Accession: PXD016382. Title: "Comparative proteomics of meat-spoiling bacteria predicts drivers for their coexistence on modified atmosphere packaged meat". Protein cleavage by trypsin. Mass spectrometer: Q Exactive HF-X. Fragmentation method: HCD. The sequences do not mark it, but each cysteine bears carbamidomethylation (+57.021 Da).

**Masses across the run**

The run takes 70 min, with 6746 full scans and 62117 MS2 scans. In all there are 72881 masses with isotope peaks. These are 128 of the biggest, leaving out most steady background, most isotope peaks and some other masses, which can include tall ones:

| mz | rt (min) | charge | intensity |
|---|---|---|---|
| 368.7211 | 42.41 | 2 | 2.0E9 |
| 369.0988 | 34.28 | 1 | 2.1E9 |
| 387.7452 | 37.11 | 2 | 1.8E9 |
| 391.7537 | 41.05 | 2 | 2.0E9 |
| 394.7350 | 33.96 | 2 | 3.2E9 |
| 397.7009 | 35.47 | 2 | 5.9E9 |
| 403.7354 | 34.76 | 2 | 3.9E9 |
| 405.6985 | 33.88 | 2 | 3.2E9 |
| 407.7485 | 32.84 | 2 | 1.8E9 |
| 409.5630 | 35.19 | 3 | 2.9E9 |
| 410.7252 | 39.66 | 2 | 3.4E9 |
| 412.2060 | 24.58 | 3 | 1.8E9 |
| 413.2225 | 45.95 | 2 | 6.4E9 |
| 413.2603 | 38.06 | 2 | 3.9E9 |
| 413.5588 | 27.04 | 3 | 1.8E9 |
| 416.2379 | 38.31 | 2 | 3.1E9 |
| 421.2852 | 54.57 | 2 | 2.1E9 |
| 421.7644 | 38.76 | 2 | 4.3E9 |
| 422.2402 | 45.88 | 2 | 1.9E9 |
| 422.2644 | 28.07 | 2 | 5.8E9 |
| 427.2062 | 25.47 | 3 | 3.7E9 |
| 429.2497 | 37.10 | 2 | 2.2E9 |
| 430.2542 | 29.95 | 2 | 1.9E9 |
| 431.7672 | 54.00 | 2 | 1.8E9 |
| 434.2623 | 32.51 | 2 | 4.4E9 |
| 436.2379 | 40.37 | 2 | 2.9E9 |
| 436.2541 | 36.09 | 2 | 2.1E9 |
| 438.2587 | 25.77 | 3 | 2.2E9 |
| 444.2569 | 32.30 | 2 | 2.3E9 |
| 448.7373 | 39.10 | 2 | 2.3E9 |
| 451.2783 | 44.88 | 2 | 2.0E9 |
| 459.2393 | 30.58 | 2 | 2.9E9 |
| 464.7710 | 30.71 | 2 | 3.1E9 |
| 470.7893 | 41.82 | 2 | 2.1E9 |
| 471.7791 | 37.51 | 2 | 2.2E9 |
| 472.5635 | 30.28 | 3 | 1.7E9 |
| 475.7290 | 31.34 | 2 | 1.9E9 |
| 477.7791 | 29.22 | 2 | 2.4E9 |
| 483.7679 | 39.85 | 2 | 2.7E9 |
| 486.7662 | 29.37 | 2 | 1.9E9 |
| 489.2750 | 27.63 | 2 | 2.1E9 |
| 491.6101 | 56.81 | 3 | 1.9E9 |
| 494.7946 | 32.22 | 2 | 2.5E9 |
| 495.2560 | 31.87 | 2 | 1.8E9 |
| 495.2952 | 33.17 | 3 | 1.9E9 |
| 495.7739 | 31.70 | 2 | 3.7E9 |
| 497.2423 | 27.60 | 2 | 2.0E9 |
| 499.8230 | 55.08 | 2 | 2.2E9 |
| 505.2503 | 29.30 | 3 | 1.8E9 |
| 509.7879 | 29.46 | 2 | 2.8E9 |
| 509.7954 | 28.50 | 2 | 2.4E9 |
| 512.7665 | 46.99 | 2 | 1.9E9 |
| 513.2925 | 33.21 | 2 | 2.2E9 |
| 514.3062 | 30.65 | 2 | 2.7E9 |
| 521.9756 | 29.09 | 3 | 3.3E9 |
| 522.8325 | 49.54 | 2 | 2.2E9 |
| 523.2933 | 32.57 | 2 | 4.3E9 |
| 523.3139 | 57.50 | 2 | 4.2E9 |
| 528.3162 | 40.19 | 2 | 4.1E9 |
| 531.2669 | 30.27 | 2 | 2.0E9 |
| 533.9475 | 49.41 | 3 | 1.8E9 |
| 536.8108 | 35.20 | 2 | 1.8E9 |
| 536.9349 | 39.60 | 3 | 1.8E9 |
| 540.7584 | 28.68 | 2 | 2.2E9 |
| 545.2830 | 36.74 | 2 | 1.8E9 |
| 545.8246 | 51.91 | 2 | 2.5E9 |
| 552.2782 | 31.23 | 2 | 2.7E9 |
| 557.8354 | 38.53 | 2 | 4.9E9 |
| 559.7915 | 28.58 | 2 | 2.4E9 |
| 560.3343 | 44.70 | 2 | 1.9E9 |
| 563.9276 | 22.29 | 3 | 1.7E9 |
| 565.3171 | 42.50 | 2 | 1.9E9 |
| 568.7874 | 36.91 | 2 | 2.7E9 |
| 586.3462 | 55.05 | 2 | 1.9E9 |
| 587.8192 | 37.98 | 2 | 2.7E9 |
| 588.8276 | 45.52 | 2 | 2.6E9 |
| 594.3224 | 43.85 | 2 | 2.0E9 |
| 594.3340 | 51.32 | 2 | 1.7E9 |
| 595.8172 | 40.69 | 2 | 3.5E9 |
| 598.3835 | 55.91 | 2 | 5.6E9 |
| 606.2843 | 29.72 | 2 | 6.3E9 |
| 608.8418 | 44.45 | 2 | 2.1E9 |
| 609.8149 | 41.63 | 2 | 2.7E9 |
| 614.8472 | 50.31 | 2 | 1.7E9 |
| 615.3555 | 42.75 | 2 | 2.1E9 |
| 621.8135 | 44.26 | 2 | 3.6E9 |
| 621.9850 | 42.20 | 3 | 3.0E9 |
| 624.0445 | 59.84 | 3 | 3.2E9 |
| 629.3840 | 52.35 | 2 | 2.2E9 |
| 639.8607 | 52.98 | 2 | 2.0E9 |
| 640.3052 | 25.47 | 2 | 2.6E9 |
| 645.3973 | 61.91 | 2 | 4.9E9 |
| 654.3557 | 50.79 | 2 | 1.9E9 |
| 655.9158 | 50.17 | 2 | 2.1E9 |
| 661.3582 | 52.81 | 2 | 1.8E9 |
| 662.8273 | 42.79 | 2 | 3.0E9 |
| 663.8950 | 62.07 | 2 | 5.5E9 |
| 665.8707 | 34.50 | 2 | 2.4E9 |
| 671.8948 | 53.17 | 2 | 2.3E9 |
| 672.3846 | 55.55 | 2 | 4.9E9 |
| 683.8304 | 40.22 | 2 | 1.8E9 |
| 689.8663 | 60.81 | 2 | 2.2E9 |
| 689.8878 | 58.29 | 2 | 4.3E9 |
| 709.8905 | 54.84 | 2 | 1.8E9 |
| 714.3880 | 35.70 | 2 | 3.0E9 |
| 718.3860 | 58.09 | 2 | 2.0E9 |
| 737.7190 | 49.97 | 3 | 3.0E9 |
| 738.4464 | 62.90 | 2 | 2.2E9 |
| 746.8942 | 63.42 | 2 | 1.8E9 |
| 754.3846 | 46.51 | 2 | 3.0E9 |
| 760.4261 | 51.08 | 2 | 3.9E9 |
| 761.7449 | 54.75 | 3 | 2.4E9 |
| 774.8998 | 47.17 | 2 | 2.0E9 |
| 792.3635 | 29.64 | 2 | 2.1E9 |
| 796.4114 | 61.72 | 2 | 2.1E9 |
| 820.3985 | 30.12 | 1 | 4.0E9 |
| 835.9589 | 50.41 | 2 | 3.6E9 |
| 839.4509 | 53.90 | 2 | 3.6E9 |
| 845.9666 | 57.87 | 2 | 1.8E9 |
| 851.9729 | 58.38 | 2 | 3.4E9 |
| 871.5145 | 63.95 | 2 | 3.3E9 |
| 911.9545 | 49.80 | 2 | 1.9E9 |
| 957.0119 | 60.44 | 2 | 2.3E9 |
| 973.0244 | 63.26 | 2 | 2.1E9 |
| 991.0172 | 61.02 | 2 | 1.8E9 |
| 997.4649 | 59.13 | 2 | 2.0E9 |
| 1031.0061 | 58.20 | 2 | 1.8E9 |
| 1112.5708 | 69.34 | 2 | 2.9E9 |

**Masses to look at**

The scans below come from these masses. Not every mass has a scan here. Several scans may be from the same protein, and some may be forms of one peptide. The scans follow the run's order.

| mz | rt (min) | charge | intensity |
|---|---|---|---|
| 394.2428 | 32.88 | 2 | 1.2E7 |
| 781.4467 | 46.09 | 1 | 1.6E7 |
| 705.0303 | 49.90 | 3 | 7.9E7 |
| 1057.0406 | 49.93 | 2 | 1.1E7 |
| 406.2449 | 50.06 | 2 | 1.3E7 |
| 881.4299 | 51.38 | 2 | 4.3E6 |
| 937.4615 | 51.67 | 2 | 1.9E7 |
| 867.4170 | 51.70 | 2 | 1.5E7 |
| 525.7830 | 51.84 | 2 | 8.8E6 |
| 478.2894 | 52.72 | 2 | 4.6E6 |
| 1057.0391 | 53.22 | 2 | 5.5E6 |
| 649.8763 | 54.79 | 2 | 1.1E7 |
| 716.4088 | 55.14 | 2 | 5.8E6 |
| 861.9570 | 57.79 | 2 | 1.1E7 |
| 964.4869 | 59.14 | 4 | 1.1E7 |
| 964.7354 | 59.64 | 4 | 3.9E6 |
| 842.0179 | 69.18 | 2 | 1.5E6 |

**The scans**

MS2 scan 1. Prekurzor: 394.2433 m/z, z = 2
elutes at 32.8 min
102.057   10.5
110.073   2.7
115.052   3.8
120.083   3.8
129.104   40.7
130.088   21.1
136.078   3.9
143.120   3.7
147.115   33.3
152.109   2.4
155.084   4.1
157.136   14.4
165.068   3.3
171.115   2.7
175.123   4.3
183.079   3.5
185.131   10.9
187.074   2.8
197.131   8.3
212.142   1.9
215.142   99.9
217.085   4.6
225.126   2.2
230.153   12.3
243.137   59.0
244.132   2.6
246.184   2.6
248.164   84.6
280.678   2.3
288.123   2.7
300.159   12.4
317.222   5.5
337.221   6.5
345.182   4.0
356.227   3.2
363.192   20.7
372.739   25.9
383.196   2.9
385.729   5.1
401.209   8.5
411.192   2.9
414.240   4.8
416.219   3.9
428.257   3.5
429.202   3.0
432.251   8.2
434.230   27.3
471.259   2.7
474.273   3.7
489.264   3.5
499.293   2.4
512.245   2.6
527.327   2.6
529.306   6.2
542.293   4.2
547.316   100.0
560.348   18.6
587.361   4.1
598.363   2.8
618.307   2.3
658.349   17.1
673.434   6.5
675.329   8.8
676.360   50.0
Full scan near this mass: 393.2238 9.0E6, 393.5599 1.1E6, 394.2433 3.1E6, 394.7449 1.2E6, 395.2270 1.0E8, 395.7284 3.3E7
Rank 1: NLKGEVK
Probability: 0.85
Other possibilities: another sequence or form (prob. 0.15)
Source protein: XRE family transcriptional regulator (CKN69_13105, A0A5F0MT90)
Assignments:
102.057   10.5 immonium E
110.073   2.7 unassigned
115.052   3.8 unassigned
120.083   3.8 unassigned
129.104   40.7 y1-H2O
130.088   21.1 y1-NH3
136.078   3.9 unassigned
143.120   3.7 unassigned
147.115   33.3 y1
152.109   2.4 unassigned
155.084   4.1 unassigned
157.136   14.4 unassigned
165.068   3.3 unassigned
171.115   2.7 unassigned
175.123   4.3 unassigned
183.079   3.5 unassigned
185.131   10.9 unassigned
187.074   2.8 unassigned
197.131   8.3 unassigned
212.142   1.9 unassigned
215.142   99.9 unassigned
217.085   4.6 unassigned
225.126   2.2 unassigned
230.153   12.3 unassigned
243.137   59.0 unassigned
244.132   2.6 unassigned
246.184   2.6 y2
248.164   84.6 unassigned
280.678   2.3 y5^2
288.123   2.7 unassigned
300.159   12.4 unassigned
317.222   5.5 unassigned
337.221   6.5 y6^2
345.182   4.0 unassigned
356.227   3.2 unassigned
363.192   20.7 unassigned
372.739   25.9 unassigned
383.196   2.9 unassigned
385.729   5.1 precursor-NH3^2
401.209   8.5 unassigned
411.192   2.9 unassigned
414.240   4.8 y4-H2O
416.219   3.9 unassigned
428.257   3.5 unassigned
429.202   3.0 unassigned
432.251   8.2 y4
434.230   27.3 unassigned
471.259   2.7 unassigned
474.273   3.7 unassigned
489.264   3.5 unassigned
499.293   2.4 unassigned
512.245   2.6 unassigned
527.327   2.6 unassigned
529.306   6.2 unassigned
542.293   4.2 unassigned
547.316   100.0 unassigned
560.348   18.6 y5
587.361   4.1 unassigned
598.363   2.8 unassigned
618.307   2.3 unassigned
658.349   17.1 unassigned
673.434   6.5 y6
675.329   8.8 unassigned
676.360   50.0 unassigned
Apparently also in the isolation window: LELADTK (2+, m/z 395.23): b2 243.137 | y2 248.164 | y3 363.192 | y4 434.230 | b5 542.293 | y5 547.316 | y6 676.360

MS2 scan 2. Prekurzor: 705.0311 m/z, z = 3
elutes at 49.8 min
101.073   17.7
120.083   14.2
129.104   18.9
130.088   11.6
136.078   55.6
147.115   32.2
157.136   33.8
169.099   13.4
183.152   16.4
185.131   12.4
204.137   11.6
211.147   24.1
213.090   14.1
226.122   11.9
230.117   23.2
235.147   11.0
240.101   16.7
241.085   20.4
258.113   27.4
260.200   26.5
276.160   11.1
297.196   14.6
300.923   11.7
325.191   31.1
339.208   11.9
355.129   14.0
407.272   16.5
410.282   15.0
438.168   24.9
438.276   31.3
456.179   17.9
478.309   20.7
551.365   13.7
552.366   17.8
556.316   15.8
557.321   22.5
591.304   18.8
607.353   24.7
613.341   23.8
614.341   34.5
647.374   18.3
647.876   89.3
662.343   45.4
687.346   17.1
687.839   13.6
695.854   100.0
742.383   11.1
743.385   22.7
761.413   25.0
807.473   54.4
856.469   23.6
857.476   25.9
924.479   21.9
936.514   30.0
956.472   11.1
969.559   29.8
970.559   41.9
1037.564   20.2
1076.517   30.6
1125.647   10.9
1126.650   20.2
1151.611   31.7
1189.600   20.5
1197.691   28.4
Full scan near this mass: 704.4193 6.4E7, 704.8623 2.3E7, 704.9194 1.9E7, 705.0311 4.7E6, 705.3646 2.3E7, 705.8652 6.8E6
Rank 1: ALQEAHPDVDIYVASLDEK
Probability: 0.90
Source protein: Uracil phosphoribosyltransferase (upp, A0A2R7ZYI6)
Assignments:
101.073   17.7 immonium Q
120.083   14.2 unassigned
129.104   18.9 y1-H2O
130.088   11.6 y1-NH3
136.078   55.6 immonium Y
147.115   32.2 y1
157.136   33.8 a2
169.099   13.4 unassigned
183.152   16.4 unassigned
185.131   12.4 b2
204.137   11.6 unassigned
211.147   24.1 unassigned
213.090   14.1 unassigned
226.122   11.9 unassigned
230.117   23.2 unassigned
235.147   11.0 unassigned
240.101   16.7 unassigned
241.085   20.4 unassigned
258.113   27.4 unassigned
260.200   26.5 unassigned
276.160   11.1 y2
297.196   14.6 unassigned
300.923   11.7 unassigned
325.191   31.1 unassigned
339.208   11.9 unassigned
355.129   14.0 unassigned
407.272   16.5 unassigned
410.282   15.0 unassigned
438.168   24.9 unassigned
438.276   31.3 unassigned
456.179   17.9 unassigned
478.309   20.7 unassigned
551.365   13.7 unassigned
552.366   17.8 unassigned
556.316   15.8 unassigned
557.321   22.5 unassigned
591.304   18.8 y5
607.353   24.7 unassigned
613.341   23.8 unassigned
614.341   34.5 unassigned
647.374   18.3 unassigned
647.876   89.3 unassigned
662.343   45.4 y6
687.346   17.1 unassigned
687.839   13.6 unassigned
695.854   100.0 unassigned
742.383   11.1 unassigned
743.385   22.7 unassigned
761.413   25.0 y7
807.473   54.4 unassigned
856.469   23.6 unassigned
857.476   25.9 unassigned
924.479   21.9 y8
936.514   30.0 unassigned
956.472   11.1 y17-NH3^2
969.559   29.8 unassigned
970.559   41.9 unassigned
1037.564   20.2 y9
1076.517   30.6 b10
1125.647   10.9 unassigned
1126.650   20.2 unassigned
1151.611   31.7 unassigned
1189.600   20.5 b11
1197.691   28.4 unassigned
Apparently also in the isolation window: QENTETVEAFLK (2+, m/z 704.87): b2 258.113 | y2 260.200 | y3 407.272 | y4 478.309 | y5 607.353 | y7 807.473 | y8 936.514 | y10 1151.611

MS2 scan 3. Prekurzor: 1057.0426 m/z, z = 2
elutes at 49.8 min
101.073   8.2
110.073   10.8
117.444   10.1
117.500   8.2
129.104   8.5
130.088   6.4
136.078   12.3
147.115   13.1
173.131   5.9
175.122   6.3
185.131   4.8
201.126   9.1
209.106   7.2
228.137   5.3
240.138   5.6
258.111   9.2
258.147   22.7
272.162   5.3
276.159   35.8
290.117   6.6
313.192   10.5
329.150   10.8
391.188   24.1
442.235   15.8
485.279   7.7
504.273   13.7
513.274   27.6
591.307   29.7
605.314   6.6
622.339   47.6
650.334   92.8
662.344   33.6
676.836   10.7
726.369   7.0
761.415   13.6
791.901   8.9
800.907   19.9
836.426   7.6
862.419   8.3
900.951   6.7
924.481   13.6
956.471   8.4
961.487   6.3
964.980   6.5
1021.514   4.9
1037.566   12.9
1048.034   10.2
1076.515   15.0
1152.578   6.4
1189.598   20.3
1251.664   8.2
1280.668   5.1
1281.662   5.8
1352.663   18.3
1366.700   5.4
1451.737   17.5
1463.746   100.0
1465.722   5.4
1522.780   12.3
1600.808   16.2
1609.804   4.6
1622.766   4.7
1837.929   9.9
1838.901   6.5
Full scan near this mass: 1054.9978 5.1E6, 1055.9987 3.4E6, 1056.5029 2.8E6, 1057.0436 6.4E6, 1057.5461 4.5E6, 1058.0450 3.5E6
Same neutral mass as scan 2, at another charge and at about the same time. Shared peaks include that scan's b11, y1, y2, y5, y6, y7, y8 and y9.
Rank 1: ALQEAHPDVDIYVASLDEK
Probability: 0.99
Source protein: Uracil phosphoribosyltransferase (upp, A0A2R7ZYI6)
Assignments:
101.073   8.2 immonium Q
110.073   10.8 immonium H
117.444   10.1 unassigned
117.500   8.2 unassigned
129.104   8.5 y1-H2O
130.088   6.4 y1-NH3
136.078   12.3 immonium Y
147.115   13.1 y1
173.131   5.9 int. SL-CO
175.122   6.3 unassigned
185.131   4.8 b2
201.126   9.1 int. SL
209.106   7.2 int. AH
228.137   5.3 unassigned
240.138   5.6 unassigned
258.111   9.2 int. QE
258.147   22.7 y2-H2O
272.162   5.3 int. ASL
276.159   35.8 y2
290.117   6.6 unassigned
313.192   10.5 b3
329.150   10.8 int. QEA
391.188   24.1 y3
442.235   15.8 b4
485.279   7.7 a5
504.273   13.7 y4
513.274   27.6 b5
591.307   29.7 y5
605.314   6.6 unassigned
622.339   47.6 a6
650.334   92.8 b6
662.344   33.6 y6
676.836   10.7 b12^2
726.369   7.0 b13^2
761.415   13.6 y7
791.901   8.9 y14-H2O^2
800.907   19.9 y14^2
836.426   7.6 y15^2
862.419   8.3 b8
900.951   6.7 y16^2
924.481   13.6 y8
956.471   8.4 y17-NH3^2
961.487   6.3 b9
964.980   6.5 y17^2
1021.514   4.9 y18^2
1037.566   12.9 y9
1048.034   10.2 precursor-H2O^2
1076.515   15.0 b10
1152.578   6.4 unassigned
1189.598   20.3 b11
1251.664   8.2 y11
1280.668   5.1 unassigned
1281.662   5.8 unassigned
1352.663   18.3 b12
1366.700   5.4 y12
1451.737   17.5 b13
1463.746   100.0 y13
1465.722   5.4 unassigned
1522.780   12.3 b14
1600.808   16.2 y14
1609.804   4.6 b15
1622.766   4.7 unassigned
1837.929   9.9 b17
1838.901   6.5 unassigned

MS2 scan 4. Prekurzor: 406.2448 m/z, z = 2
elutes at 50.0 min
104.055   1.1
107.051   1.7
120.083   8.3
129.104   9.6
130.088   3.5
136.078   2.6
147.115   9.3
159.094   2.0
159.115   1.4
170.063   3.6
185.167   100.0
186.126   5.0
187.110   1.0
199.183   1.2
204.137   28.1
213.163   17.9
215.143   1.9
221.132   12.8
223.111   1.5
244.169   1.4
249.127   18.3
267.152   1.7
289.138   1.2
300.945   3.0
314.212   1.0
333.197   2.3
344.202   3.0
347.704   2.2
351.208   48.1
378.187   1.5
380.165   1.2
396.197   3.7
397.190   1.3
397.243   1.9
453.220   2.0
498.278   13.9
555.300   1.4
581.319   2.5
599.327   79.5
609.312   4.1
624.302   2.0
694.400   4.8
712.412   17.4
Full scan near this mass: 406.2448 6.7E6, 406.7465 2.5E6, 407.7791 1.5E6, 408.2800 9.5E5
Rank 1: VITFFGK
Probability: 0.99
Source protein: SPFH domain-containing protein (MX635_04190, A0AAW8R9D5)
Assignments:
104.055   1.1 unassigned
107.051   1.7 unassigned
120.083   8.3 immonium F
129.104   9.6 y1-H2O
130.088   3.5 y1-NH3
136.078   2.6 unassigned
147.115   9.3 y1
159.094   2.0 unassigned
159.115   1.4 unassigned
170.063   3.6 unassigned
185.167   100.0 a2
186.126   5.0 y2-H2O
187.110   1.0 y2-NH3
199.183   1.2 unassigned
204.137   28.1 y2
213.163   17.9 b2
215.143   1.9 int. IT
221.132   12.8 int. TF-CO
223.111   1.5 unassigned
244.169   1.4 unassigned
249.127   18.3 int. TF
267.152   1.7 unassigned
289.138   1.2 unassigned
300.945   3.0 unassigned
314.212   1.0 b3
333.197   2.3 y3-H2O
344.202   3.0 unassigned
347.704   2.2 y6-H2O^2
351.208   48.1 y3
378.187   1.5 int. TFF-H2O
380.165   1.2 unassigned
396.197   3.7 int. TFF
397.190   1.3 unassigned
397.243   1.9 precursor-H2O^2
453.220   2.0 int. TFFG
498.278   13.9 y4
555.300   1.4 unassigned
581.319   2.5 y5-H2O
599.327   79.5 y5
609.312   4.1 unassigned
624.302   2.0 unassigned
694.400   4.8 y6-H2O
712.412   17.4 y6

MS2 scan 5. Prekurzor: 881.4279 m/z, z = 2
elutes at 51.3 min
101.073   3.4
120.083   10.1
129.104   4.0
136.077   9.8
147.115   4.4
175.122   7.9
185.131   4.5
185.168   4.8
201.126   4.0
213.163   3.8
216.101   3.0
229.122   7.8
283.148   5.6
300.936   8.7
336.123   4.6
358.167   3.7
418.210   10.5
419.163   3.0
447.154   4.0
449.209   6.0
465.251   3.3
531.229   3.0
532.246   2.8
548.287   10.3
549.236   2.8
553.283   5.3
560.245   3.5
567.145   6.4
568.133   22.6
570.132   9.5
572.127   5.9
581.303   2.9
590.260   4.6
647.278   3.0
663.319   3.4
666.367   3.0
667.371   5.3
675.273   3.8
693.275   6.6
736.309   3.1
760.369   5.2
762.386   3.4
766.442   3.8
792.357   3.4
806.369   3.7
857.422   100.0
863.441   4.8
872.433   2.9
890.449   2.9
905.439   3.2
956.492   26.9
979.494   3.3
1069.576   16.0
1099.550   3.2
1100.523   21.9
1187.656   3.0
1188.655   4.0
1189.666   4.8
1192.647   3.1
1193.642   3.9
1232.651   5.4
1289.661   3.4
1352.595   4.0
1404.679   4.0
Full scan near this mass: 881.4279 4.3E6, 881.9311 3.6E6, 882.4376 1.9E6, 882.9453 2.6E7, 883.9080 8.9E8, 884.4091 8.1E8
Rank 1: LDEN(+0.98)GYIVPGLGDAGDR
Probability: 0.99
Source protein: Uracil phosphoribosyltransferase (upp, A0A2R7ZYI6)
Assignments:
101.073   3.4 unassigned
120.083   10.1 unassigned
129.104   4.0 unassigned
136.077   9.8 immonium Y
147.115   4.4 unassigned
175.122   7.9 y1
185.131   4.5 unassigned
185.168   4.8 int. IV-CO
201.126   4.0 a2
213.163   3.8 int. IV
216.101   3.0 unassigned
229.122   7.8 b2
283.148   5.6 unassigned
300.936   8.7 unassigned
336.123   4.6 int. N(+0.98)GY
358.167   3.7 b3
418.210   10.5 y4
419.163   3.0 unassigned
447.154   4.0 unassigned
449.209   6.0 int. N(+0.98)GYI
465.251   3.3 unassigned
531.229   3.0 unassigned
532.246   2.8 unassigned
548.287   10.3 unassigned
549.236   2.8 unassigned
553.283   5.3 unassigned
560.245   3.5 unassigned
567.145   6.4 unassigned
568.133   22.6 unassigned
570.132   9.5 unassigned
572.127   5.9 unassigned
581.303   2.9 unassigned
590.260   4.6 y6
647.278   3.0 unassigned
663.319   3.4 unassigned
666.367   3.0 unassigned
667.371   5.3 unassigned
675.273   3.8 b6-H2O
693.275   6.6 b6
736.309   3.1 unassigned
760.369   5.2 y8
762.386   3.4 unassigned
766.442   3.8 unassigned
792.357   3.4 unassigned
806.369   3.7 b7
857.422   100.0 y9
863.441   4.8 unassigned
872.433   2.9 precursor-H2O^2
890.449   2.9 unassigned
905.439   3.2 b8
956.492   26.9 y10
979.494   3.3 unassigned
1069.576   16.0 y11
1099.550   3.2 unassigned
1100.523   21.9 unassigned
1187.656   3.0 unassigned
1188.655   4.0 unassigned
1189.666   4.8 unassigned
1192.647   3.1 unassigned
1193.642   3.9 unassigned
1232.651   5.4 y12
1289.661   3.4 y13
1352.595   4.0 unassigned
1404.679   4.0 unassigned

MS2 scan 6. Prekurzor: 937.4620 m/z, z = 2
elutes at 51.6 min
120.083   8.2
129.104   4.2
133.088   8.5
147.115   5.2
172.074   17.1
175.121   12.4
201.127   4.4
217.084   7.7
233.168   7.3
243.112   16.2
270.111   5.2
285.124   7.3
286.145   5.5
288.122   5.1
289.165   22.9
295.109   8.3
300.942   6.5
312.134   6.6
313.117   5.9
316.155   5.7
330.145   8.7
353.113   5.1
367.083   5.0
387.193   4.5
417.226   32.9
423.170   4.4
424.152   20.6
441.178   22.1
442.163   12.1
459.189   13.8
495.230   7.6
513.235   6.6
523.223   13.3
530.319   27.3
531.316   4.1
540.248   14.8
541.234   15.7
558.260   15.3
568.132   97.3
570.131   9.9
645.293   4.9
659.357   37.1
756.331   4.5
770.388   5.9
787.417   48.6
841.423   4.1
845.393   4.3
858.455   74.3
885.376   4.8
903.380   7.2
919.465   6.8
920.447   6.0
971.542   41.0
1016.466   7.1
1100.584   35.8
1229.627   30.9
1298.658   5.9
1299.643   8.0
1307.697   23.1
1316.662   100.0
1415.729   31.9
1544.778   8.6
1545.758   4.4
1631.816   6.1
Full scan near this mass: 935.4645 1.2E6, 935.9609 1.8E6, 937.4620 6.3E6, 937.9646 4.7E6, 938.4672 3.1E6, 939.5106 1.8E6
Rank 1: GNASEVSEELAQELQNR
Probability: 0.99
Source protein: SPFH domain-containing protein (MX635_04190, A0AAW8R9D5)
Assignments:
120.083   8.2 unassigned
129.104   4.2 unassigned
133.088   8.5 unassigned
147.115   5.2 unassigned
172.074   17.1 b2
175.121   12.4 y1
201.127   4.4 unassigned
217.084   7.7 int. SE
233.168   7.3 unassigned
243.112   16.2 b3
270.111   5.2 int. ASE-H2O
285.124   7.3 unassigned
286.145   5.5 unassigned
288.122   5.1 int. ASE
289.165   22.9 y2
295.109   8.3 unassigned
300.942   6.5 unassigned
312.134   6.6 b4-H2O
313.117   5.9 b4-NH3
316.155   5.7 int. SEV
330.145   8.7 b4
353.113   5.1 unassigned
367.083   5.0 unassigned
387.193   4.5 int. ASEV
417.226   32.9 y3
423.170   4.4 unassigned
424.152   20.6 unassigned
441.178   22.1 b5-H2O
442.163   12.1 b5-NH3
459.189   13.8 b5
495.230   7.6 unassigned
513.235   6.6 unassigned
523.223   13.3 unassigned
530.319   27.3 unassigned
531.316   4.1 unassigned
540.248   14.8 b6-H2O
541.234   15.7 b6-NH3
558.260   15.3 b6
568.132   97.3 unassigned
570.131   9.9 unassigned
645.293   4.9 b7
659.357   37.1 y5
756.331   4.5 b8-H2O
770.388   5.9 y6-NH3
787.417   48.6 y6
841.423   4.1 y7-NH3
845.393   4.3 unassigned
858.455   74.3 y7
885.376   4.8 b9-H2O
903.380   7.2 b9
919.465   6.8 unassigned
920.447   6.0 unassigned
971.542   41.0 y8
1016.466   7.1 b10
1100.584   35.8 y9
1229.627   30.9 y10
1298.658   5.9 y11-H2O
1299.643   8.0 y11-NH3
1307.697   23.1 unassigned
1316.662   100.0 y11
1415.729   31.9 y12
1544.778   8.6 y13
1545.758   4.4 unassigned
1631.816   6.1 y14

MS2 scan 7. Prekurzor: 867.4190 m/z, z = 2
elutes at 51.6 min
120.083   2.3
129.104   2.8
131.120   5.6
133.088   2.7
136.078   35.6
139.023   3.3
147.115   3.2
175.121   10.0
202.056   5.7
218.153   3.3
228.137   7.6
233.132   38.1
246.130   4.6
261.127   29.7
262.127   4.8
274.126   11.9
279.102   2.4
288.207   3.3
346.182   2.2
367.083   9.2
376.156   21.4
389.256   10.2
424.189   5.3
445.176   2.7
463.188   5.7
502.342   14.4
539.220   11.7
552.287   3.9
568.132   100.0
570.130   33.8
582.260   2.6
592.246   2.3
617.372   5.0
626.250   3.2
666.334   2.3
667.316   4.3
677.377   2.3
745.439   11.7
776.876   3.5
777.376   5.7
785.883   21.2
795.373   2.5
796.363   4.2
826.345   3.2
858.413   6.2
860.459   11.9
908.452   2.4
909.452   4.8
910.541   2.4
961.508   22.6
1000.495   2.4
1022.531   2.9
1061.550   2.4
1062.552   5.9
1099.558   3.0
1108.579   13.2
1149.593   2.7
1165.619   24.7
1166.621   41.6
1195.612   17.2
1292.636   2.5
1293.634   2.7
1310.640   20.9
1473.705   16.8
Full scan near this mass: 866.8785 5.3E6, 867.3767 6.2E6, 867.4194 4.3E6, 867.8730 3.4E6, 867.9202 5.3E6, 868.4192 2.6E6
Rank 1: YPYDSFTDQDITLR
Probability: 0.99
Source protein: SPFH domain-containing protein (MX635_04190, A0AAW8R9D5)
Assignments:
120.083   2.3 immonium F
129.104   2.8 unassigned
131.120   5.6 unassigned
133.088   2.7 unassigned
136.078   35.6 immonium Y
139.023   3.3 unassigned
147.115   3.2 unassigned
175.121   10.0 y1
202.056   5.7 unassigned
218.153   3.3 unassigned
228.137   7.6 unassigned
233.132   38.1 a2
246.130   4.6 unassigned
261.127   29.7 b2
262.127   4.8 unassigned
274.126   11.9 unassigned
279.102   2.4 int. YD
288.207   3.3 y2
346.182   2.2 unassigned
367.083   9.2 unassigned
376.156   21.4 int. PYD
389.256   10.2 y3
424.189   5.3 b3
445.176   2.7 unassigned
463.188   5.7 int. PYDS
502.342   14.4 y4
539.220   11.7 b4
552.287   3.9 unassigned
568.132   100.0 unassigned
570.130   33.8 unassigned
582.260   2.6 unassigned
592.246   2.3 unassigned
617.372   5.0 y5
626.250   3.2 b5
666.334   2.3 unassigned
667.316   4.3 unassigned
677.377   2.3 unassigned
745.439   11.7 unassigned
776.876   3.5 y13-H2O^2
777.376   5.7 y13-NH3^2
785.883   21.2 y13^2
795.373   2.5 unassigned
796.363   4.2 unassigned
826.345   3.2 unassigned
858.413   6.2 precursor-H2O^2
860.459   11.9 y7
908.452   2.4 unassigned
909.452   4.8 unassigned
910.541   2.4 unassigned
961.508   22.6 y8
1000.495   2.4 unassigned
1022.531   2.9 unassigned
1061.550   2.4 unassigned
1062.552   5.9 unassigned
1099.558   3.0 unassigned
1108.579   13.2 y9
1149.593   2.7 unassigned
1165.619   24.7 unassigned
1166.621   41.6 unassigned
1195.612   17.2 y10
1292.636   2.5 y11-H2O
1293.634   2.7 y11-H2O isotope
1310.640   20.9 y11
1473.705   16.8 y12

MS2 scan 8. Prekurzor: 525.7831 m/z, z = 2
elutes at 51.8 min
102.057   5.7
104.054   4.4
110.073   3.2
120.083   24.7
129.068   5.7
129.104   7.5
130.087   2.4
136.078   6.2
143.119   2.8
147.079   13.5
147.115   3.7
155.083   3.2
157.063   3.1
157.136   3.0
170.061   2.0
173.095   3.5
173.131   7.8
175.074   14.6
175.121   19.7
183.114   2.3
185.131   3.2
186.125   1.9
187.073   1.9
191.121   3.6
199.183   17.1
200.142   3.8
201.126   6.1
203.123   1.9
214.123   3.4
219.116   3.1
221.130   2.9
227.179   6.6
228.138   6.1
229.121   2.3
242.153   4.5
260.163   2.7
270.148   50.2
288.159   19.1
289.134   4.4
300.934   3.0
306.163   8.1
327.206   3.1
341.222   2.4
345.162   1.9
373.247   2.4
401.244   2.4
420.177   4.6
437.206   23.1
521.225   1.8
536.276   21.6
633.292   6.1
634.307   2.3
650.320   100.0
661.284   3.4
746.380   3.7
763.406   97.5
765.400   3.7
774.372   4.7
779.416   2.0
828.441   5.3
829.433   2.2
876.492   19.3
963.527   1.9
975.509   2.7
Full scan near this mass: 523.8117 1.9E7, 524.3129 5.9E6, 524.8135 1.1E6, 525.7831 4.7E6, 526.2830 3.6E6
Rank 1: SSIINVMMR
Probability: 0.99
Source protein: Multidrug ABC transporter ATP-binding protein (CKN69_09330, A0A7Z8CX73)
Assignments:
102.057   5.7 unassigned
104.054   4.4 immonium M
110.073   3.2 unassigned
120.083   24.7 unassigned
129.068   5.7 unassigned
129.104   7.5 unassigned
130.087   2.4 unassigned
136.078   6.2 unassigned
143.119   2.8 unassigned
147.079   13.5 a2
147.115   3.7 unassigned
155.083   3.2 unassigned
157.063   3.1 b2-H2O
157.136   3.0 unassigned
170.061   2.0 unassigned
173.095   3.5 unassigned
173.131   7.8 int. SI-CO
175.074   14.6 b2
175.121   19.7 y1
183.114   2.3 int. SI-H2O
185.131   3.2 unassigned
186.125   1.9 int. NV-CO
187.073   1.9 unassigned
191.121   3.6 unassigned
199.183   17.1 int. II-CO
200.142   3.8 int. IN-CO
201.126   6.1 int. SI
203.123   1.9 unassigned
214.123   3.4 int. NV
219.116   3.1 unassigned
221.130   2.9 unassigned
227.179   6.6 int. II
228.138   6.1 int. IN
229.121   2.3 unassigned
242.153   4.5 unassigned
260.163   2.7 a3
270.148   50.2 b3-H2O
288.159   19.1 b3
289.134   4.4 y2-NH3
300.934   3.0 unassigned
306.163   8.1 y2
327.206   3.1 int. INV
341.222   2.4 int. IIN
345.162   1.9 int. NVM
373.247   2.4 a4
401.244   2.4 b4
420.177   4.6 y3-NH3
437.206   23.1 y3
521.225   1.8 unassigned
536.276   21.6 y4
633.292   6.1 y5-NH3
634.307   2.3 unassigned
650.320   100.0 y5
661.284   3.4 unassigned
746.380   3.7 y6-NH3
763.406   97.5 y6
765.400   3.7 unassigned
774.372   4.7 unassigned
779.416   2.0 unassigned
828.441   5.3 unassigned
829.433   2.2 unassigned
876.492   19.3 y7
963.527   1.9 y8
975.509   2.7 unassigned

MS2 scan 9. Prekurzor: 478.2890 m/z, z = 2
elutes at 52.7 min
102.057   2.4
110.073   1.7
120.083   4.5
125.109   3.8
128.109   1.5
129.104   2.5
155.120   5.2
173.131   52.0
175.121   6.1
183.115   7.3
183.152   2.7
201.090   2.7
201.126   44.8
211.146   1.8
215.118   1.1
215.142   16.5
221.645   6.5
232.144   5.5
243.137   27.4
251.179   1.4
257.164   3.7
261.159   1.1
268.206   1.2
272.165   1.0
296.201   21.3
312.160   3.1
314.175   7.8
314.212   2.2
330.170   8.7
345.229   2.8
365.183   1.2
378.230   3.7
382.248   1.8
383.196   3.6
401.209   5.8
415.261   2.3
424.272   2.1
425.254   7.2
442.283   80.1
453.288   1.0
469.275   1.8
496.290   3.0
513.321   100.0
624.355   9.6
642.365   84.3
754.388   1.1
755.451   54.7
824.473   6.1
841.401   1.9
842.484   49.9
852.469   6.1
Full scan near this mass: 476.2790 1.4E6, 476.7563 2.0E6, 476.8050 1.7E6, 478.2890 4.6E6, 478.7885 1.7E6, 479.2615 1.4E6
Rank 1: no confident match

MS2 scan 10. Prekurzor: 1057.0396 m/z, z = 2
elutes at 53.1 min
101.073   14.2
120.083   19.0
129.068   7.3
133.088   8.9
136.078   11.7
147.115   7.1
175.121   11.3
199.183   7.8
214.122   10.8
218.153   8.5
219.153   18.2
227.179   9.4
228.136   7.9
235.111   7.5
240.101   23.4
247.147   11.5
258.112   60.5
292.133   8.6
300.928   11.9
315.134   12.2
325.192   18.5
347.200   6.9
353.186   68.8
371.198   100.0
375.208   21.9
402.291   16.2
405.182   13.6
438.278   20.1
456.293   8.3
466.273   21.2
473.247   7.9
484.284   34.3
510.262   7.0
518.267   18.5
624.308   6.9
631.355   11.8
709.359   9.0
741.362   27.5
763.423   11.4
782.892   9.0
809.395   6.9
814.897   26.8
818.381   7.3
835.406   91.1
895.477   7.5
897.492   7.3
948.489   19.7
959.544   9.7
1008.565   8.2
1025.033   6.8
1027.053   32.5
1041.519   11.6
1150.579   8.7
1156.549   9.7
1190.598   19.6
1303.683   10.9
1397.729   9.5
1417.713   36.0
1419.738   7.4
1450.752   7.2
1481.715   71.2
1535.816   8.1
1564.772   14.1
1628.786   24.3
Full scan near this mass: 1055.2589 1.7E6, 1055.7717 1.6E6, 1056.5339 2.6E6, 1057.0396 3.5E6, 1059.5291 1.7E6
Rank 1: FVQADTFINQLPNNYEAK isolated at M+1
Probability: 0.99
Source protein: Multidrug ABC transporter ATP-binding protein (CKN69_09330, A0A7Z8CX73)
Assignments:
101.073   14.2 immonium Q
120.083   19.0 immonium F
129.068   7.3 unassigned
133.088   8.9 unassigned
136.078   11.7 immonium Y
147.115   7.1 y1
175.121   11.3 unassigned
199.183   7.8 unassigned
214.122   10.8 unassigned
218.153   8.5 y2
219.153   18.2 a2
227.179   9.4 unassigned
228.136   7.9 unassigned
235.111   7.5 unassigned
240.101   23.4 unassigned
247.147   11.5 b2
258.112   60.5 unassigned
292.133   8.6 unassigned
300.928   11.9 unassigned
315.134   12.2 int. QAD
325.192   18.5 int. LPN
347.200   6.9 y3
353.186   68.8 unassigned
371.198   100.0 unassigned
375.208   21.9 b3
402.291   16.2 unassigned
405.182   13.6 unassigned
438.278   20.1 unassigned
456.293   8.3 unassigned
466.273   21.2 unassigned
473.247   7.9 unassigned
484.284   34.3 unassigned
510.262   7.0 y4
518.267   18.5 unassigned
624.308   6.9 y5
631.355   11.8 unassigned
709.359   9.0 unassigned
741.362   27.5 unassigned
763.423   11.4 unassigned
782.892   9.0 unassigned
809.395   6.9 b7
814.897   26.8 unassigned
818.381   7.3 y7-NH3
835.406   91.1 y7
895.477   7.5 unassigned
897.492   7.3 unassigned
948.489   19.7 y8
959.544   9.7 unassigned
1008.565   8.2 unassigned
1025.033   6.8 unassigned
1027.053   32.5 unassigned
1041.519   11.6 unassigned
1150.579   8.7 unassigned
1156.549   9.7 unassigned
1190.598   19.6 y10
1303.683   10.9 y11
1397.729   9.5 unassigned
1417.713   36.0 unassigned
1419.738   7.4 unassigned
1450.752   7.2 y12
1481.715   71.2 unassigned
1535.816   8.1 unassigned
1564.772   14.1 unassigned
1628.786   24.3 unassigned
Apparently also in the isolation window: EQLIFPEVDYDM(+15.99)VDKVR (2+, m/z 1056.52): y1 175.121 | b2 258.112 | b3 371.198 | y3 402.291 | b4 484.284 | b5 631.355 | y6 763.423 | y8 1041.519 | y9 1156.549 | y12 1481.715 | y13 1628.786

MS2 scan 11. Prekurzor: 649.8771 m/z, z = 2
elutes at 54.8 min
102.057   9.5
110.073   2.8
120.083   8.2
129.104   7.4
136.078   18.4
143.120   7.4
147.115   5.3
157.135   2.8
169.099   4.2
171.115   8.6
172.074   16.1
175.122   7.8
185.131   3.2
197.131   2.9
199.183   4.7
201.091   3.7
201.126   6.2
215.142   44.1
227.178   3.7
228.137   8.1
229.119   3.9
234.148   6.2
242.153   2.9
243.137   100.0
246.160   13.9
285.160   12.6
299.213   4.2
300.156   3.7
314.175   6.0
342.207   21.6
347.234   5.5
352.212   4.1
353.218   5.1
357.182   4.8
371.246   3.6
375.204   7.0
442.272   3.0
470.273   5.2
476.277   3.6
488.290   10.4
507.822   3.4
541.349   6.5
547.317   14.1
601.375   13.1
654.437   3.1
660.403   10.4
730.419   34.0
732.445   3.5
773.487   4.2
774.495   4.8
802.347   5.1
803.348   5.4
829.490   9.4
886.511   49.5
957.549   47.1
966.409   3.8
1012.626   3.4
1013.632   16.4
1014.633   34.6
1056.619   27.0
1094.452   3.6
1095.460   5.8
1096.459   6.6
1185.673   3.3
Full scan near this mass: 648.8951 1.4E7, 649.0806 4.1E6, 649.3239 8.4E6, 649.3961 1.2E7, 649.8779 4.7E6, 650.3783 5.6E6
Rank 1: LEVAGVEIIEAR
Probability: 0.99
Source protein: SPFH domain-containing protein (MX635_04190, A0AAW8R9D5)
Assignments:
102.057   9.5 immonium E
110.073   2.8 unassigned
120.083   8.2 unassigned
129.104   7.4 unassigned
136.078   18.4 unassigned
143.120   7.4 int. VA-CO
147.115   5.3 unassigned
157.135   2.8 unassigned
169.099   4.2 unassigned
171.115   8.6 int. VA
172.074   16.1 unassigned
175.122   7.8 y1
185.131   3.2 unassigned
197.131   2.9 unassigned
199.183   4.7 int. II-CO
201.091   3.7 int. EA
201.126   6.2 unassigned
215.142   44.1 a2
227.178   3.7 int. II
228.137   8.1 int. VAG
229.119   3.9 unassigned
234.148   6.2 unassigned
242.153   2.9 unassigned
243.137   100.0 b2
246.160   13.9 y2
285.160   12.6 unassigned
299.213   4.2 unassigned
300.156   3.7 unassigned
314.175   6.0 int. IEA
342.207   21.6 b3
347.234   5.5 unassigned
352.212   4.1 unassigned
353.218   5.1 unassigned
357.182   4.8 int. EVAG
371.246   3.6 unassigned
375.204   7.0 y3
442.272   3.0 unassigned
470.273   5.2 unassigned
476.277   3.6 unassigned
488.290   10.4 y4
507.822   3.4 unassigned
541.349   6.5 unassigned
547.317   14.1 unassigned
601.375   13.1 y5
654.437   3.1 unassigned
660.403   10.4 unassigned
730.419   34.0 y6
732.445   3.5 unassigned
773.487   4.2 unassigned
774.495   4.8 unassigned
802.347   5.1 unassigned
803.348   5.4 unassigned
829.490   9.4 y7
886.511   49.5 y8
957.549   47.1 y9
966.409   3.8 unassigned
1012.626   3.4 unassigned
1013.632   16.4 unassigned
1014.633   34.6 unassigned
1056.619   27.0 y10
1094.452   3.6 unassigned
1095.460   5.8 unassigned
1096.459   6.6 unassigned
1185.673   3.3 y11

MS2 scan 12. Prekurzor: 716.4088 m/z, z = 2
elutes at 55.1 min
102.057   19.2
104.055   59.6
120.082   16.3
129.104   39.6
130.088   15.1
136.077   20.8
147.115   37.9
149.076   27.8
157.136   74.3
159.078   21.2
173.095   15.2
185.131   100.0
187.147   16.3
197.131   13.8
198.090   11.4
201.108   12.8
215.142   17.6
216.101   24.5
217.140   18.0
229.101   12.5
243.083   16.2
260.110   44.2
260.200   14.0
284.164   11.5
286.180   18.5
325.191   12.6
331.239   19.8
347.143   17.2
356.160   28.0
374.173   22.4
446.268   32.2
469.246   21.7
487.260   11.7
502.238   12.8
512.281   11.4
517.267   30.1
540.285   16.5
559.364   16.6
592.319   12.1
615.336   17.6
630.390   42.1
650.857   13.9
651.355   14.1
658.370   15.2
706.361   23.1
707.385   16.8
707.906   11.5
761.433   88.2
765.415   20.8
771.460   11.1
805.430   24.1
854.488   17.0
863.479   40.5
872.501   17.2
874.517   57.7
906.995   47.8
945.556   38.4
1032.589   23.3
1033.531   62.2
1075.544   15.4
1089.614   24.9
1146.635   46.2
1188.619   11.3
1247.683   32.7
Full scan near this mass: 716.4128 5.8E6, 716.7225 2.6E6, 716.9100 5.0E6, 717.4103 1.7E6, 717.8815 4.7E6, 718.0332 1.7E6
Rank 1: LATGGSAIMAIDALK
Probability: 0.99
Source protein: Uracil phosphoribosyltransferase (upp, A0A2R7ZYI6)
Assignments:
102.057   19.2 unassigned
104.055   59.6 immonium M
120.082   16.3 unassigned
129.104   39.6 y1-H2O
130.088   15.1 y1-NH3
136.077   20.8 unassigned
147.115   37.9 y1
149.076   27.8 unassigned
157.136   74.3 a2
159.078   21.2 int. TG
173.095   15.2 int. AT
185.131   100.0 b2
187.147   16.3 unassigned
197.131   13.8 unassigned
198.090   11.4 int. TGG-H2O
201.108   12.8 unassigned
215.142   17.6 unassigned
216.101   24.5 int. TGG
217.140   18.0 unassigned
229.101   12.5 unassigned
243.083   16.2 unassigned
260.110   44.2 unassigned
260.200   14.0 y2
284.164   11.5 unassigned
286.180   18.5 b3
325.191   12.6 b4-H2O
331.239   19.8 y3
347.143   17.2 unassigned
356.160   28.0 unassigned
374.173   22.4 unassigned
446.268   32.2 y4
469.246   21.7 b6-H2O
487.260   11.7 b6
502.238   12.8 unassigned
512.281   11.4 unassigned
517.267   30.1 unassigned
540.285   16.5 b7-H2O
559.364   16.6 unassigned
592.319   12.1 unassigned
615.336   17.6 y13-H2O^2
630.390   42.1 y6
650.857   13.9 y14-H2O^2
651.355   14.1 y14-NH3^2
658.370   15.2 unassigned
706.361   23.1 unassigned
707.385   16.8 unassigned
707.906   11.5 unassigned
761.433   88.2 y7
765.415   20.8 unassigned
771.460   11.1 unassigned
805.430   24.1 unassigned
854.488   17.0 unassigned
863.479   40.5 unassigned
872.501   17.2 unassigned
874.517   57.7 y8
906.995   47.8 unassigned
945.556   38.4 y9
1032.589   23.3 y10
1033.531   62.2 unassigned
1075.544   15.4 unassigned
1089.614   24.9 y11
1146.635   46.2 y12
1188.619   11.3 unassigned
1247.683   32.7 y13

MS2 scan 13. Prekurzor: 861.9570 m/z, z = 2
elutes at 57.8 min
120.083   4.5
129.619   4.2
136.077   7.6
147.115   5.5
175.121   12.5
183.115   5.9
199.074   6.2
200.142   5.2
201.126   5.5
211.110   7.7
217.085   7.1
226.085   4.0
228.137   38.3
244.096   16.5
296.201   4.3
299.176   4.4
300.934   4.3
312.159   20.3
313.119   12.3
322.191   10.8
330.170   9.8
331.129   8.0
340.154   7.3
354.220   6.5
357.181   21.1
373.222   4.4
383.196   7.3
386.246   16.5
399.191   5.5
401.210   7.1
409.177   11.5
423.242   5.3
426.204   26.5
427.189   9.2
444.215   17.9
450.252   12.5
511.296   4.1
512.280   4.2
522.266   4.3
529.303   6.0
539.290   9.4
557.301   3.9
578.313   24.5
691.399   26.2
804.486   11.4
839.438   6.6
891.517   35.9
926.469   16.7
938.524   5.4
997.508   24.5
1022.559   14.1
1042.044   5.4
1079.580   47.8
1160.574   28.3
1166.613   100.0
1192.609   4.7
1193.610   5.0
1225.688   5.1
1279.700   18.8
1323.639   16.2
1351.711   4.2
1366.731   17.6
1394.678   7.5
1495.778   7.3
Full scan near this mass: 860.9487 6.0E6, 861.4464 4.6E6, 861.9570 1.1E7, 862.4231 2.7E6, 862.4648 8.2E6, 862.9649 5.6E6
Rank 1: LNESISGMSIIQQFR
Probability: 0.99
Source protein: Multidrug ABC transporter ATP-binding protein (CKN69_09330, A0A7Z8CX73)
Assignments:
120.083   4.5 immonium F
129.619   4.2 unassigned
136.077   7.6 unassigned
147.115   5.5 unassigned
175.121   12.5 y1
183.115   5.9 int. SI-H2O
199.074   6.2 unassigned
200.142   5.2 a2
201.126   5.5 int. SI
211.110   7.7 b2-NH3
217.085   7.1 unassigned
226.085   4.0 int. NE-H2O
228.137   38.3 b2
244.096   16.5 int. NE
296.201   4.3 unassigned
299.176   4.4 unassigned
300.934   4.3 unassigned
312.159   20.3 unassigned
313.119   12.3 int. NES-H2O
322.191   10.8 y2
330.170   9.8 unassigned
331.129   8.0 int. NES
340.154   7.3 b3-NH3
354.220   6.5 unassigned
357.181   21.1 b3
373.222   4.4 unassigned
383.196   7.3 unassigned
386.246   16.5 unassigned
399.191   5.5 unassigned
401.210   7.1 unassigned
409.177   11.5 unassigned
423.242   5.3 unassigned
426.204   26.5 b4-H2O
427.189   9.2 b4-NH3
444.215   17.9 b4
450.252   12.5 y3
511.296   4.1 unassigned
512.280   4.2 unassigned
522.266   4.3 unassigned
529.303   6.0 a5
539.290   9.4 b5-H2O
557.301   3.9 b5
578.313   24.5 y4
691.399   26.2 y5
804.486   11.4 y6
839.438   6.6 unassigned
891.517   35.9 y7
926.469   16.7 unassigned
938.524   5.4 unassigned
997.508   24.5 unassigned
1022.559   14.1 y8
1042.044   5.4 unassigned
1079.580   47.8 y9
1160.574   28.3 unassigned
1166.613   100.0 y10
1192.609   4.7 unassigned
1193.610   5.0 unassigned
1225.688   5.1 unassigned
1279.700   18.8 y11
1323.639   16.2 unassigned
1351.711   4.2 unassigned
1366.731   17.6 y12
1394.678   7.5 unassigned
1495.778   7.3 y13
Apparently also in the isolation window: ESLAYYASSTLDTFR (2+, m/z 862.42): b2 217.085 | b3 330.170 | b4 401.210 | y3 423.242 | y7 839.438 | y8 926.469 | y9 997.508 | y10 1160.574 | y11 1323.639 | y12 1394.678

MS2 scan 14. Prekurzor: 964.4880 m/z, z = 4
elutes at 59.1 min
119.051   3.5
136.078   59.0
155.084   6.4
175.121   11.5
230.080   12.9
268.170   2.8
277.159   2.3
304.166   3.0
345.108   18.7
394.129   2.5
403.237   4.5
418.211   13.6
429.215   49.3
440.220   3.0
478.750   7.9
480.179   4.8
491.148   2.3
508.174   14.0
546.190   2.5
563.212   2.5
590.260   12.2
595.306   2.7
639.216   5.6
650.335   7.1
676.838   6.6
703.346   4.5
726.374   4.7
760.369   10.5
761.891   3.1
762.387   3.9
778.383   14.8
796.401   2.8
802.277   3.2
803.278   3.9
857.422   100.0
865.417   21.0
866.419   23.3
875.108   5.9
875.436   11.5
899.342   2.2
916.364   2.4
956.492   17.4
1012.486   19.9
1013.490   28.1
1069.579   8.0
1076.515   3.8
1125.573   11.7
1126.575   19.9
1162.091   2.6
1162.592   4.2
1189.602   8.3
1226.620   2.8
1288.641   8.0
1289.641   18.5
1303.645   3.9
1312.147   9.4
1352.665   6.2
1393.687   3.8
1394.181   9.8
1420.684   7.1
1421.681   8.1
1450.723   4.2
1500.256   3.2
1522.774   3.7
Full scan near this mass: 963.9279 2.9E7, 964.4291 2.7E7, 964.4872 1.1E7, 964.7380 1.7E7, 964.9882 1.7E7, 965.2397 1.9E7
Compared with scan 3, this peptide measures about 1741.85 Da heavier. Shared peaks include scan 3's b6, b10, b11, b12, b12^2, b13^2 and b14.
Rank 1: ALQEAHPDVDIYVASLDEKLDENGYIVPGLGDAGDR
Probability: 0.99
Source protein: Uracil phosphoribosyltransferase (upp, A0A2R7ZYI6)
Assignments:
119.051   3.5 unassigned
136.078   59.0 immonium Y
155.084   6.4 int. PG
175.121   11.5 y1
230.080   12.9 unassigned
268.170   2.8 int. PGL
277.159   2.3 int. IY
304.166   3.0 unassigned
345.108   18.7 unassigned
394.129   2.5 unassigned
403.237   4.5 unassigned
418.211   13.6 y4
429.215   49.3 y9^2
440.220   3.0 int. PGLGD
478.750   7.9 y10^2
480.179   4.8 unassigned
491.148   2.3 unassigned
508.174   14.0 unassigned
546.190   2.5 unassigned
563.212   2.5 unassigned
590.260   12.2 y6
595.306   2.7 b11^2
639.216   5.6 unassigned
650.335   7.1 b6
676.838   6.6 b12^2
703.346   4.5 y7
726.374   4.7 b13^2
760.369   10.5 y8
761.891   3.1 b14^2
762.387   3.9 b14^2 isotope
778.383   14.8 unassigned
796.401   2.8 b15-H2O^2
802.277   3.2 unassigned
803.278   3.9 unassigned
857.422   100.0 y9
865.417   21.0 unassigned
866.419   23.3 unassigned
875.108   5.9 b24^3
875.436   11.5 b24^3 isotope
899.342   2.2 unassigned
916.364   2.4 unassigned
956.492   17.4 y10
1012.486   19.9 unassigned
1013.490   28.1 unassigned
1069.579   8.0 y11
1076.515   3.8 b10
1125.573   11.7 unassigned
1126.575   19.9 unassigned
1162.091   2.6 b21^2
1162.592   4.2 b21^2 isotope
1189.602   8.3 b11
1226.620   2.8 b22^2
1288.641   8.0 unassigned
1289.641   18.5 unassigned
1303.645   3.9 b24-NH3^2
1312.147   9.4 b24^2
1352.665   6.2 b12
1393.687   3.8 b25^2
1394.181   9.8 b25^2 isotope
1420.684   7.1 unassigned
1421.681   8.1 unassigned
1450.723   4.2 unassigned
1500.256   3.2 unassigned
1522.774   3.7 b14

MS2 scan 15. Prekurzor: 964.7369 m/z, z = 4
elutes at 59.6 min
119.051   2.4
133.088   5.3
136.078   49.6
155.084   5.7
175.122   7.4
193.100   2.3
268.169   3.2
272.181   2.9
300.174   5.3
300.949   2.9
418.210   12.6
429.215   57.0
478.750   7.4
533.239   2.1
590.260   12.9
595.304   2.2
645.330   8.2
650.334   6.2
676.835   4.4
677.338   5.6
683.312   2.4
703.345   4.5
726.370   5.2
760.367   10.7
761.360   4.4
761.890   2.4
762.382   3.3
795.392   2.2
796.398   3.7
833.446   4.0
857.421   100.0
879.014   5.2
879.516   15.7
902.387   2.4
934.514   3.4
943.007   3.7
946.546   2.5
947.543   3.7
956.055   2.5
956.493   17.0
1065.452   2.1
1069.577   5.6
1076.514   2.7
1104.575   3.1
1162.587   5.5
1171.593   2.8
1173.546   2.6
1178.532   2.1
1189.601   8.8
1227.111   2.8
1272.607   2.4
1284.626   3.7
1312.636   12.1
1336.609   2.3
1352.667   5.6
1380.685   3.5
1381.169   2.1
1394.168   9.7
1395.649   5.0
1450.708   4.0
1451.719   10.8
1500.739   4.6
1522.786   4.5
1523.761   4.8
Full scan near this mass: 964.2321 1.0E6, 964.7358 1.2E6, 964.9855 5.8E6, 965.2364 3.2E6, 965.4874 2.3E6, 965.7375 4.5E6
Rank 1: ALQEAHPDVDIYVASLDEKLDEN(+0.98)GYIVPGLGDAGDR
Probability: 0.40
Other possibilities: another sequence or form (prob. 0.60)
Source protein: Uracil phosphoribosyltransferase (upp, A0A2R7ZYI6), if the peptide is right
Assignments:
119.051   2.4 unassigned
133.088   5.3 unassigned
136.078   49.6 immonium Y
155.084   5.7 int. PG
175.122   7.4 y1
193.100   2.3 unassigned
268.169   3.2 int. PGL
272.181   2.9 unassigned
300.174   5.3 unassigned
300.949   2.9 unassigned
418.210   12.6 y4
429.215   57.0 y9^2
478.750   7.4 y10^2
533.239   2.1 y5
590.260   12.9 y6
595.304   2.2 b11^2
645.330   8.2 y13^2
650.334   6.2 b6
676.835   4.4 b12^2
677.338   5.6 b12^2 isotope
683.312   2.4 unassigned
703.345   4.5 y7
726.370   5.2 b13^2
760.367   10.7 y8
761.360   4.4 unassigned
761.890   2.4 b14^2
762.382   3.3 unassigned
795.392   2.2 unassigned
796.398   3.7 b15-H2O^2
833.446   4.0 unassigned
857.421   100.0 y9
879.014   5.2 unassigned
879.516   15.7 unassigned
902.387   2.4 unassigned
934.514   3.4 unassigned
943.007   3.7 unassigned
946.546   2.5 unassigned
947.543   3.7 unassigned
956.055   2.5 unassigned
956.493   17.0 y10
1065.452   2.1 unassigned
1069.577   5.6 y11
1076.514   2.7 b10
1104.575   3.1 b20^2
1162.587   5.5 unassigned
1171.593   2.8 b11-H2O
1173.546   2.6 unassigned
1178.532   2.1 unassigned
1189.601   8.8 b11
1227.111   2.8 unassigned
1272.607   2.4 unassigned
1284.626   3.7 unassigned
1312.636   12.1 b24^2
1336.609   2.3 unassigned
1352.667   5.6 b12
1380.685   3.5 unassigned
1381.169   2.1 unassigned
1394.168   9.7 b25^2
1395.649   5.0 unassigned
1450.708   4.0 b26^2
1451.719   10.8 unassigned
1500.739   4.6 unassigned
1522.786   4.5 b14
1523.761   4.8 unassigned

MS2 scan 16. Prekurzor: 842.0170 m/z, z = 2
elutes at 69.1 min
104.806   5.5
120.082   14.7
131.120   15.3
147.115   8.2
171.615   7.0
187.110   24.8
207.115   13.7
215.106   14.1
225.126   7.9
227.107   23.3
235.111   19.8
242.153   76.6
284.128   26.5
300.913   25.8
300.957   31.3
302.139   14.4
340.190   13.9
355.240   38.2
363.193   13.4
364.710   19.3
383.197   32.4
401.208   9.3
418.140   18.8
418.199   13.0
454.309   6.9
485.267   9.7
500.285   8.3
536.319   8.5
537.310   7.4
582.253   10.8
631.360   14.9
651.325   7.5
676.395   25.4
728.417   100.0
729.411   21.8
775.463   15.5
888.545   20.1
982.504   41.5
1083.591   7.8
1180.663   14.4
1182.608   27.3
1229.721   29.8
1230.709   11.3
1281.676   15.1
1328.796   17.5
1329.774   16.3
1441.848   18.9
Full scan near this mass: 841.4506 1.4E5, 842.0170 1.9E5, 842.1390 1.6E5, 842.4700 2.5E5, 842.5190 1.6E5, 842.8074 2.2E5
Rank 1: LQLVNNLLVSIITDK
Probability: 0.99
Source protein: SPFH domain-containing protein (MX635_04190, A0AAW8R9D5)
Assignments:
104.806   5.5 unassigned
120.082   14.7 unassigned
131.120   15.3 unassigned
147.115   8.2 y1
171.615   7.0 unassigned
187.110   24.8 unassigned
207.115   13.7 unassigned
215.106   14.1 unassigned
225.126   7.9 b2-NH3
227.107   23.3 unassigned
235.111   19.8 unassigned
242.153   76.6 b2
284.128   26.5 unassigned
300.913   25.8 unassigned
300.957   31.3 unassigned
302.139   14.4 unassigned
340.190   13.9 unassigned
355.240   38.2 b3
363.193   13.4 y3
364.710   19.3 unassigned
383.197   32.4 unassigned
401.208   9.3 unassigned
418.140   18.8 unassigned
418.199   13.0 unassigned
454.309   6.9 b4
485.267   9.7 unassigned
500.285   8.3 unassigned
536.319   8.5 unassigned
537.310   7.4 unassigned
582.253   10.8 unassigned
631.360   14.9 unassigned
651.325   7.5 unassigned
676.395   25.4 y6
728.417   100.0 unassigned
729.411   21.8 unassigned
775.463   15.5 y7
888.545   20.1 y8
982.504   41.5 unassigned
1083.591   7.8 unassigned
1180.663   14.4 unassigned
1182.608   27.3 unassigned
1229.721   29.8 y11
1230.709   11.3 unassigned
1281.676   15.1 unassigned
1328.796   17.5 y12
1329.774   16.3 unassigned
1441.848   18.9 unassigned

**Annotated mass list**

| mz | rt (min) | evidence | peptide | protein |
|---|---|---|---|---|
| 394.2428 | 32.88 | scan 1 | NLKGEVK | XRE family transcriptional regulator (A0A5F0MT90) |
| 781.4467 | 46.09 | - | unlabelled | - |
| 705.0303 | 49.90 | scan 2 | ALQEAHPDVDIYVASLDEK | upp |
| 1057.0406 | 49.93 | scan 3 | ALQEAHPDVDIYVASLDEK | upp |
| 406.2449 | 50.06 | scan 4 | VITFFGK | SPFH domain-containing protein (A0AAW8R9D5) |
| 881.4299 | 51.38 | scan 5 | LDEN(+0.98)GYIVPGLGDAGDR | upp |
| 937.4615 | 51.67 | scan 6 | GNASEVSEELAQELQNR | SPFH domain-containing protein (A0AAW8R9D5) |
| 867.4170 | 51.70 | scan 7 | YPYDSFTDQDITLR | SPFH domain-containing protein (A0AAW8R9D5) |
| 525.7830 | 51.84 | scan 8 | SSIINVMMR | Multidrug ABC transporter ATP-binding protein (A0A7Z8CX73) |
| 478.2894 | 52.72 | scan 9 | unlabelled | - |
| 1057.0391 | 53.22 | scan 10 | FVQADTFINQLPNNYEAK isolated at M+1 | Multidrug ABC transporter ATP-binding protein (A0A7Z8CX73) |
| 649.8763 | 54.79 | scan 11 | LEVAGVEIIEAR | SPFH domain-containing protein (A0AAW8R9D5) |
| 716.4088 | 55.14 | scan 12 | LATGGSAIMAIDALK | upp |
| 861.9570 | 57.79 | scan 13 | LNESISGMSIIQQFR | Multidrug ABC transporter ATP-binding protein (A0A7Z8CX73) |
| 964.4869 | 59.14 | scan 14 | ALQEAHPDVDIYVASLDEKLDENGYIVPGLGDAGDR | upp |
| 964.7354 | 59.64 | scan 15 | ALQEAHPDVDIYVASLDEKLDEN(+0.98)GYIVPGLGDAGDR (only a guess) | upp, if the peptide is right |
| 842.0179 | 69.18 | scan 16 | LQLVNNLLVSIITDK | SPFH domain-containing protein (A0AAW8R9D5) |

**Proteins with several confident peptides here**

- Scans 2, 3, 5, 12 and 14: 4 peptides of Uracil phosphoribosyltransferase (upp, A0A2R7ZYI6). These scans cover residues 134-148 and 169-204 of its 209 residues. Scan 15 may belong here too.
- Scans 4, 6, 7, 11 and 16: 5 peptides of SPFH domain-containing protein (MX635_04190, A0AAW8R9D5). These scans cover residues 68-74, 160-202 and 261-275 of its 287 residues.
- Scans 8, 10 and 13: 3 peptides of Multidrug ABC transporter ATP-binding protein (CKN69_09330, A0A7Z8CX73). These scans cover residues 214-228, 392-400 and 464-481 of its 592 residues.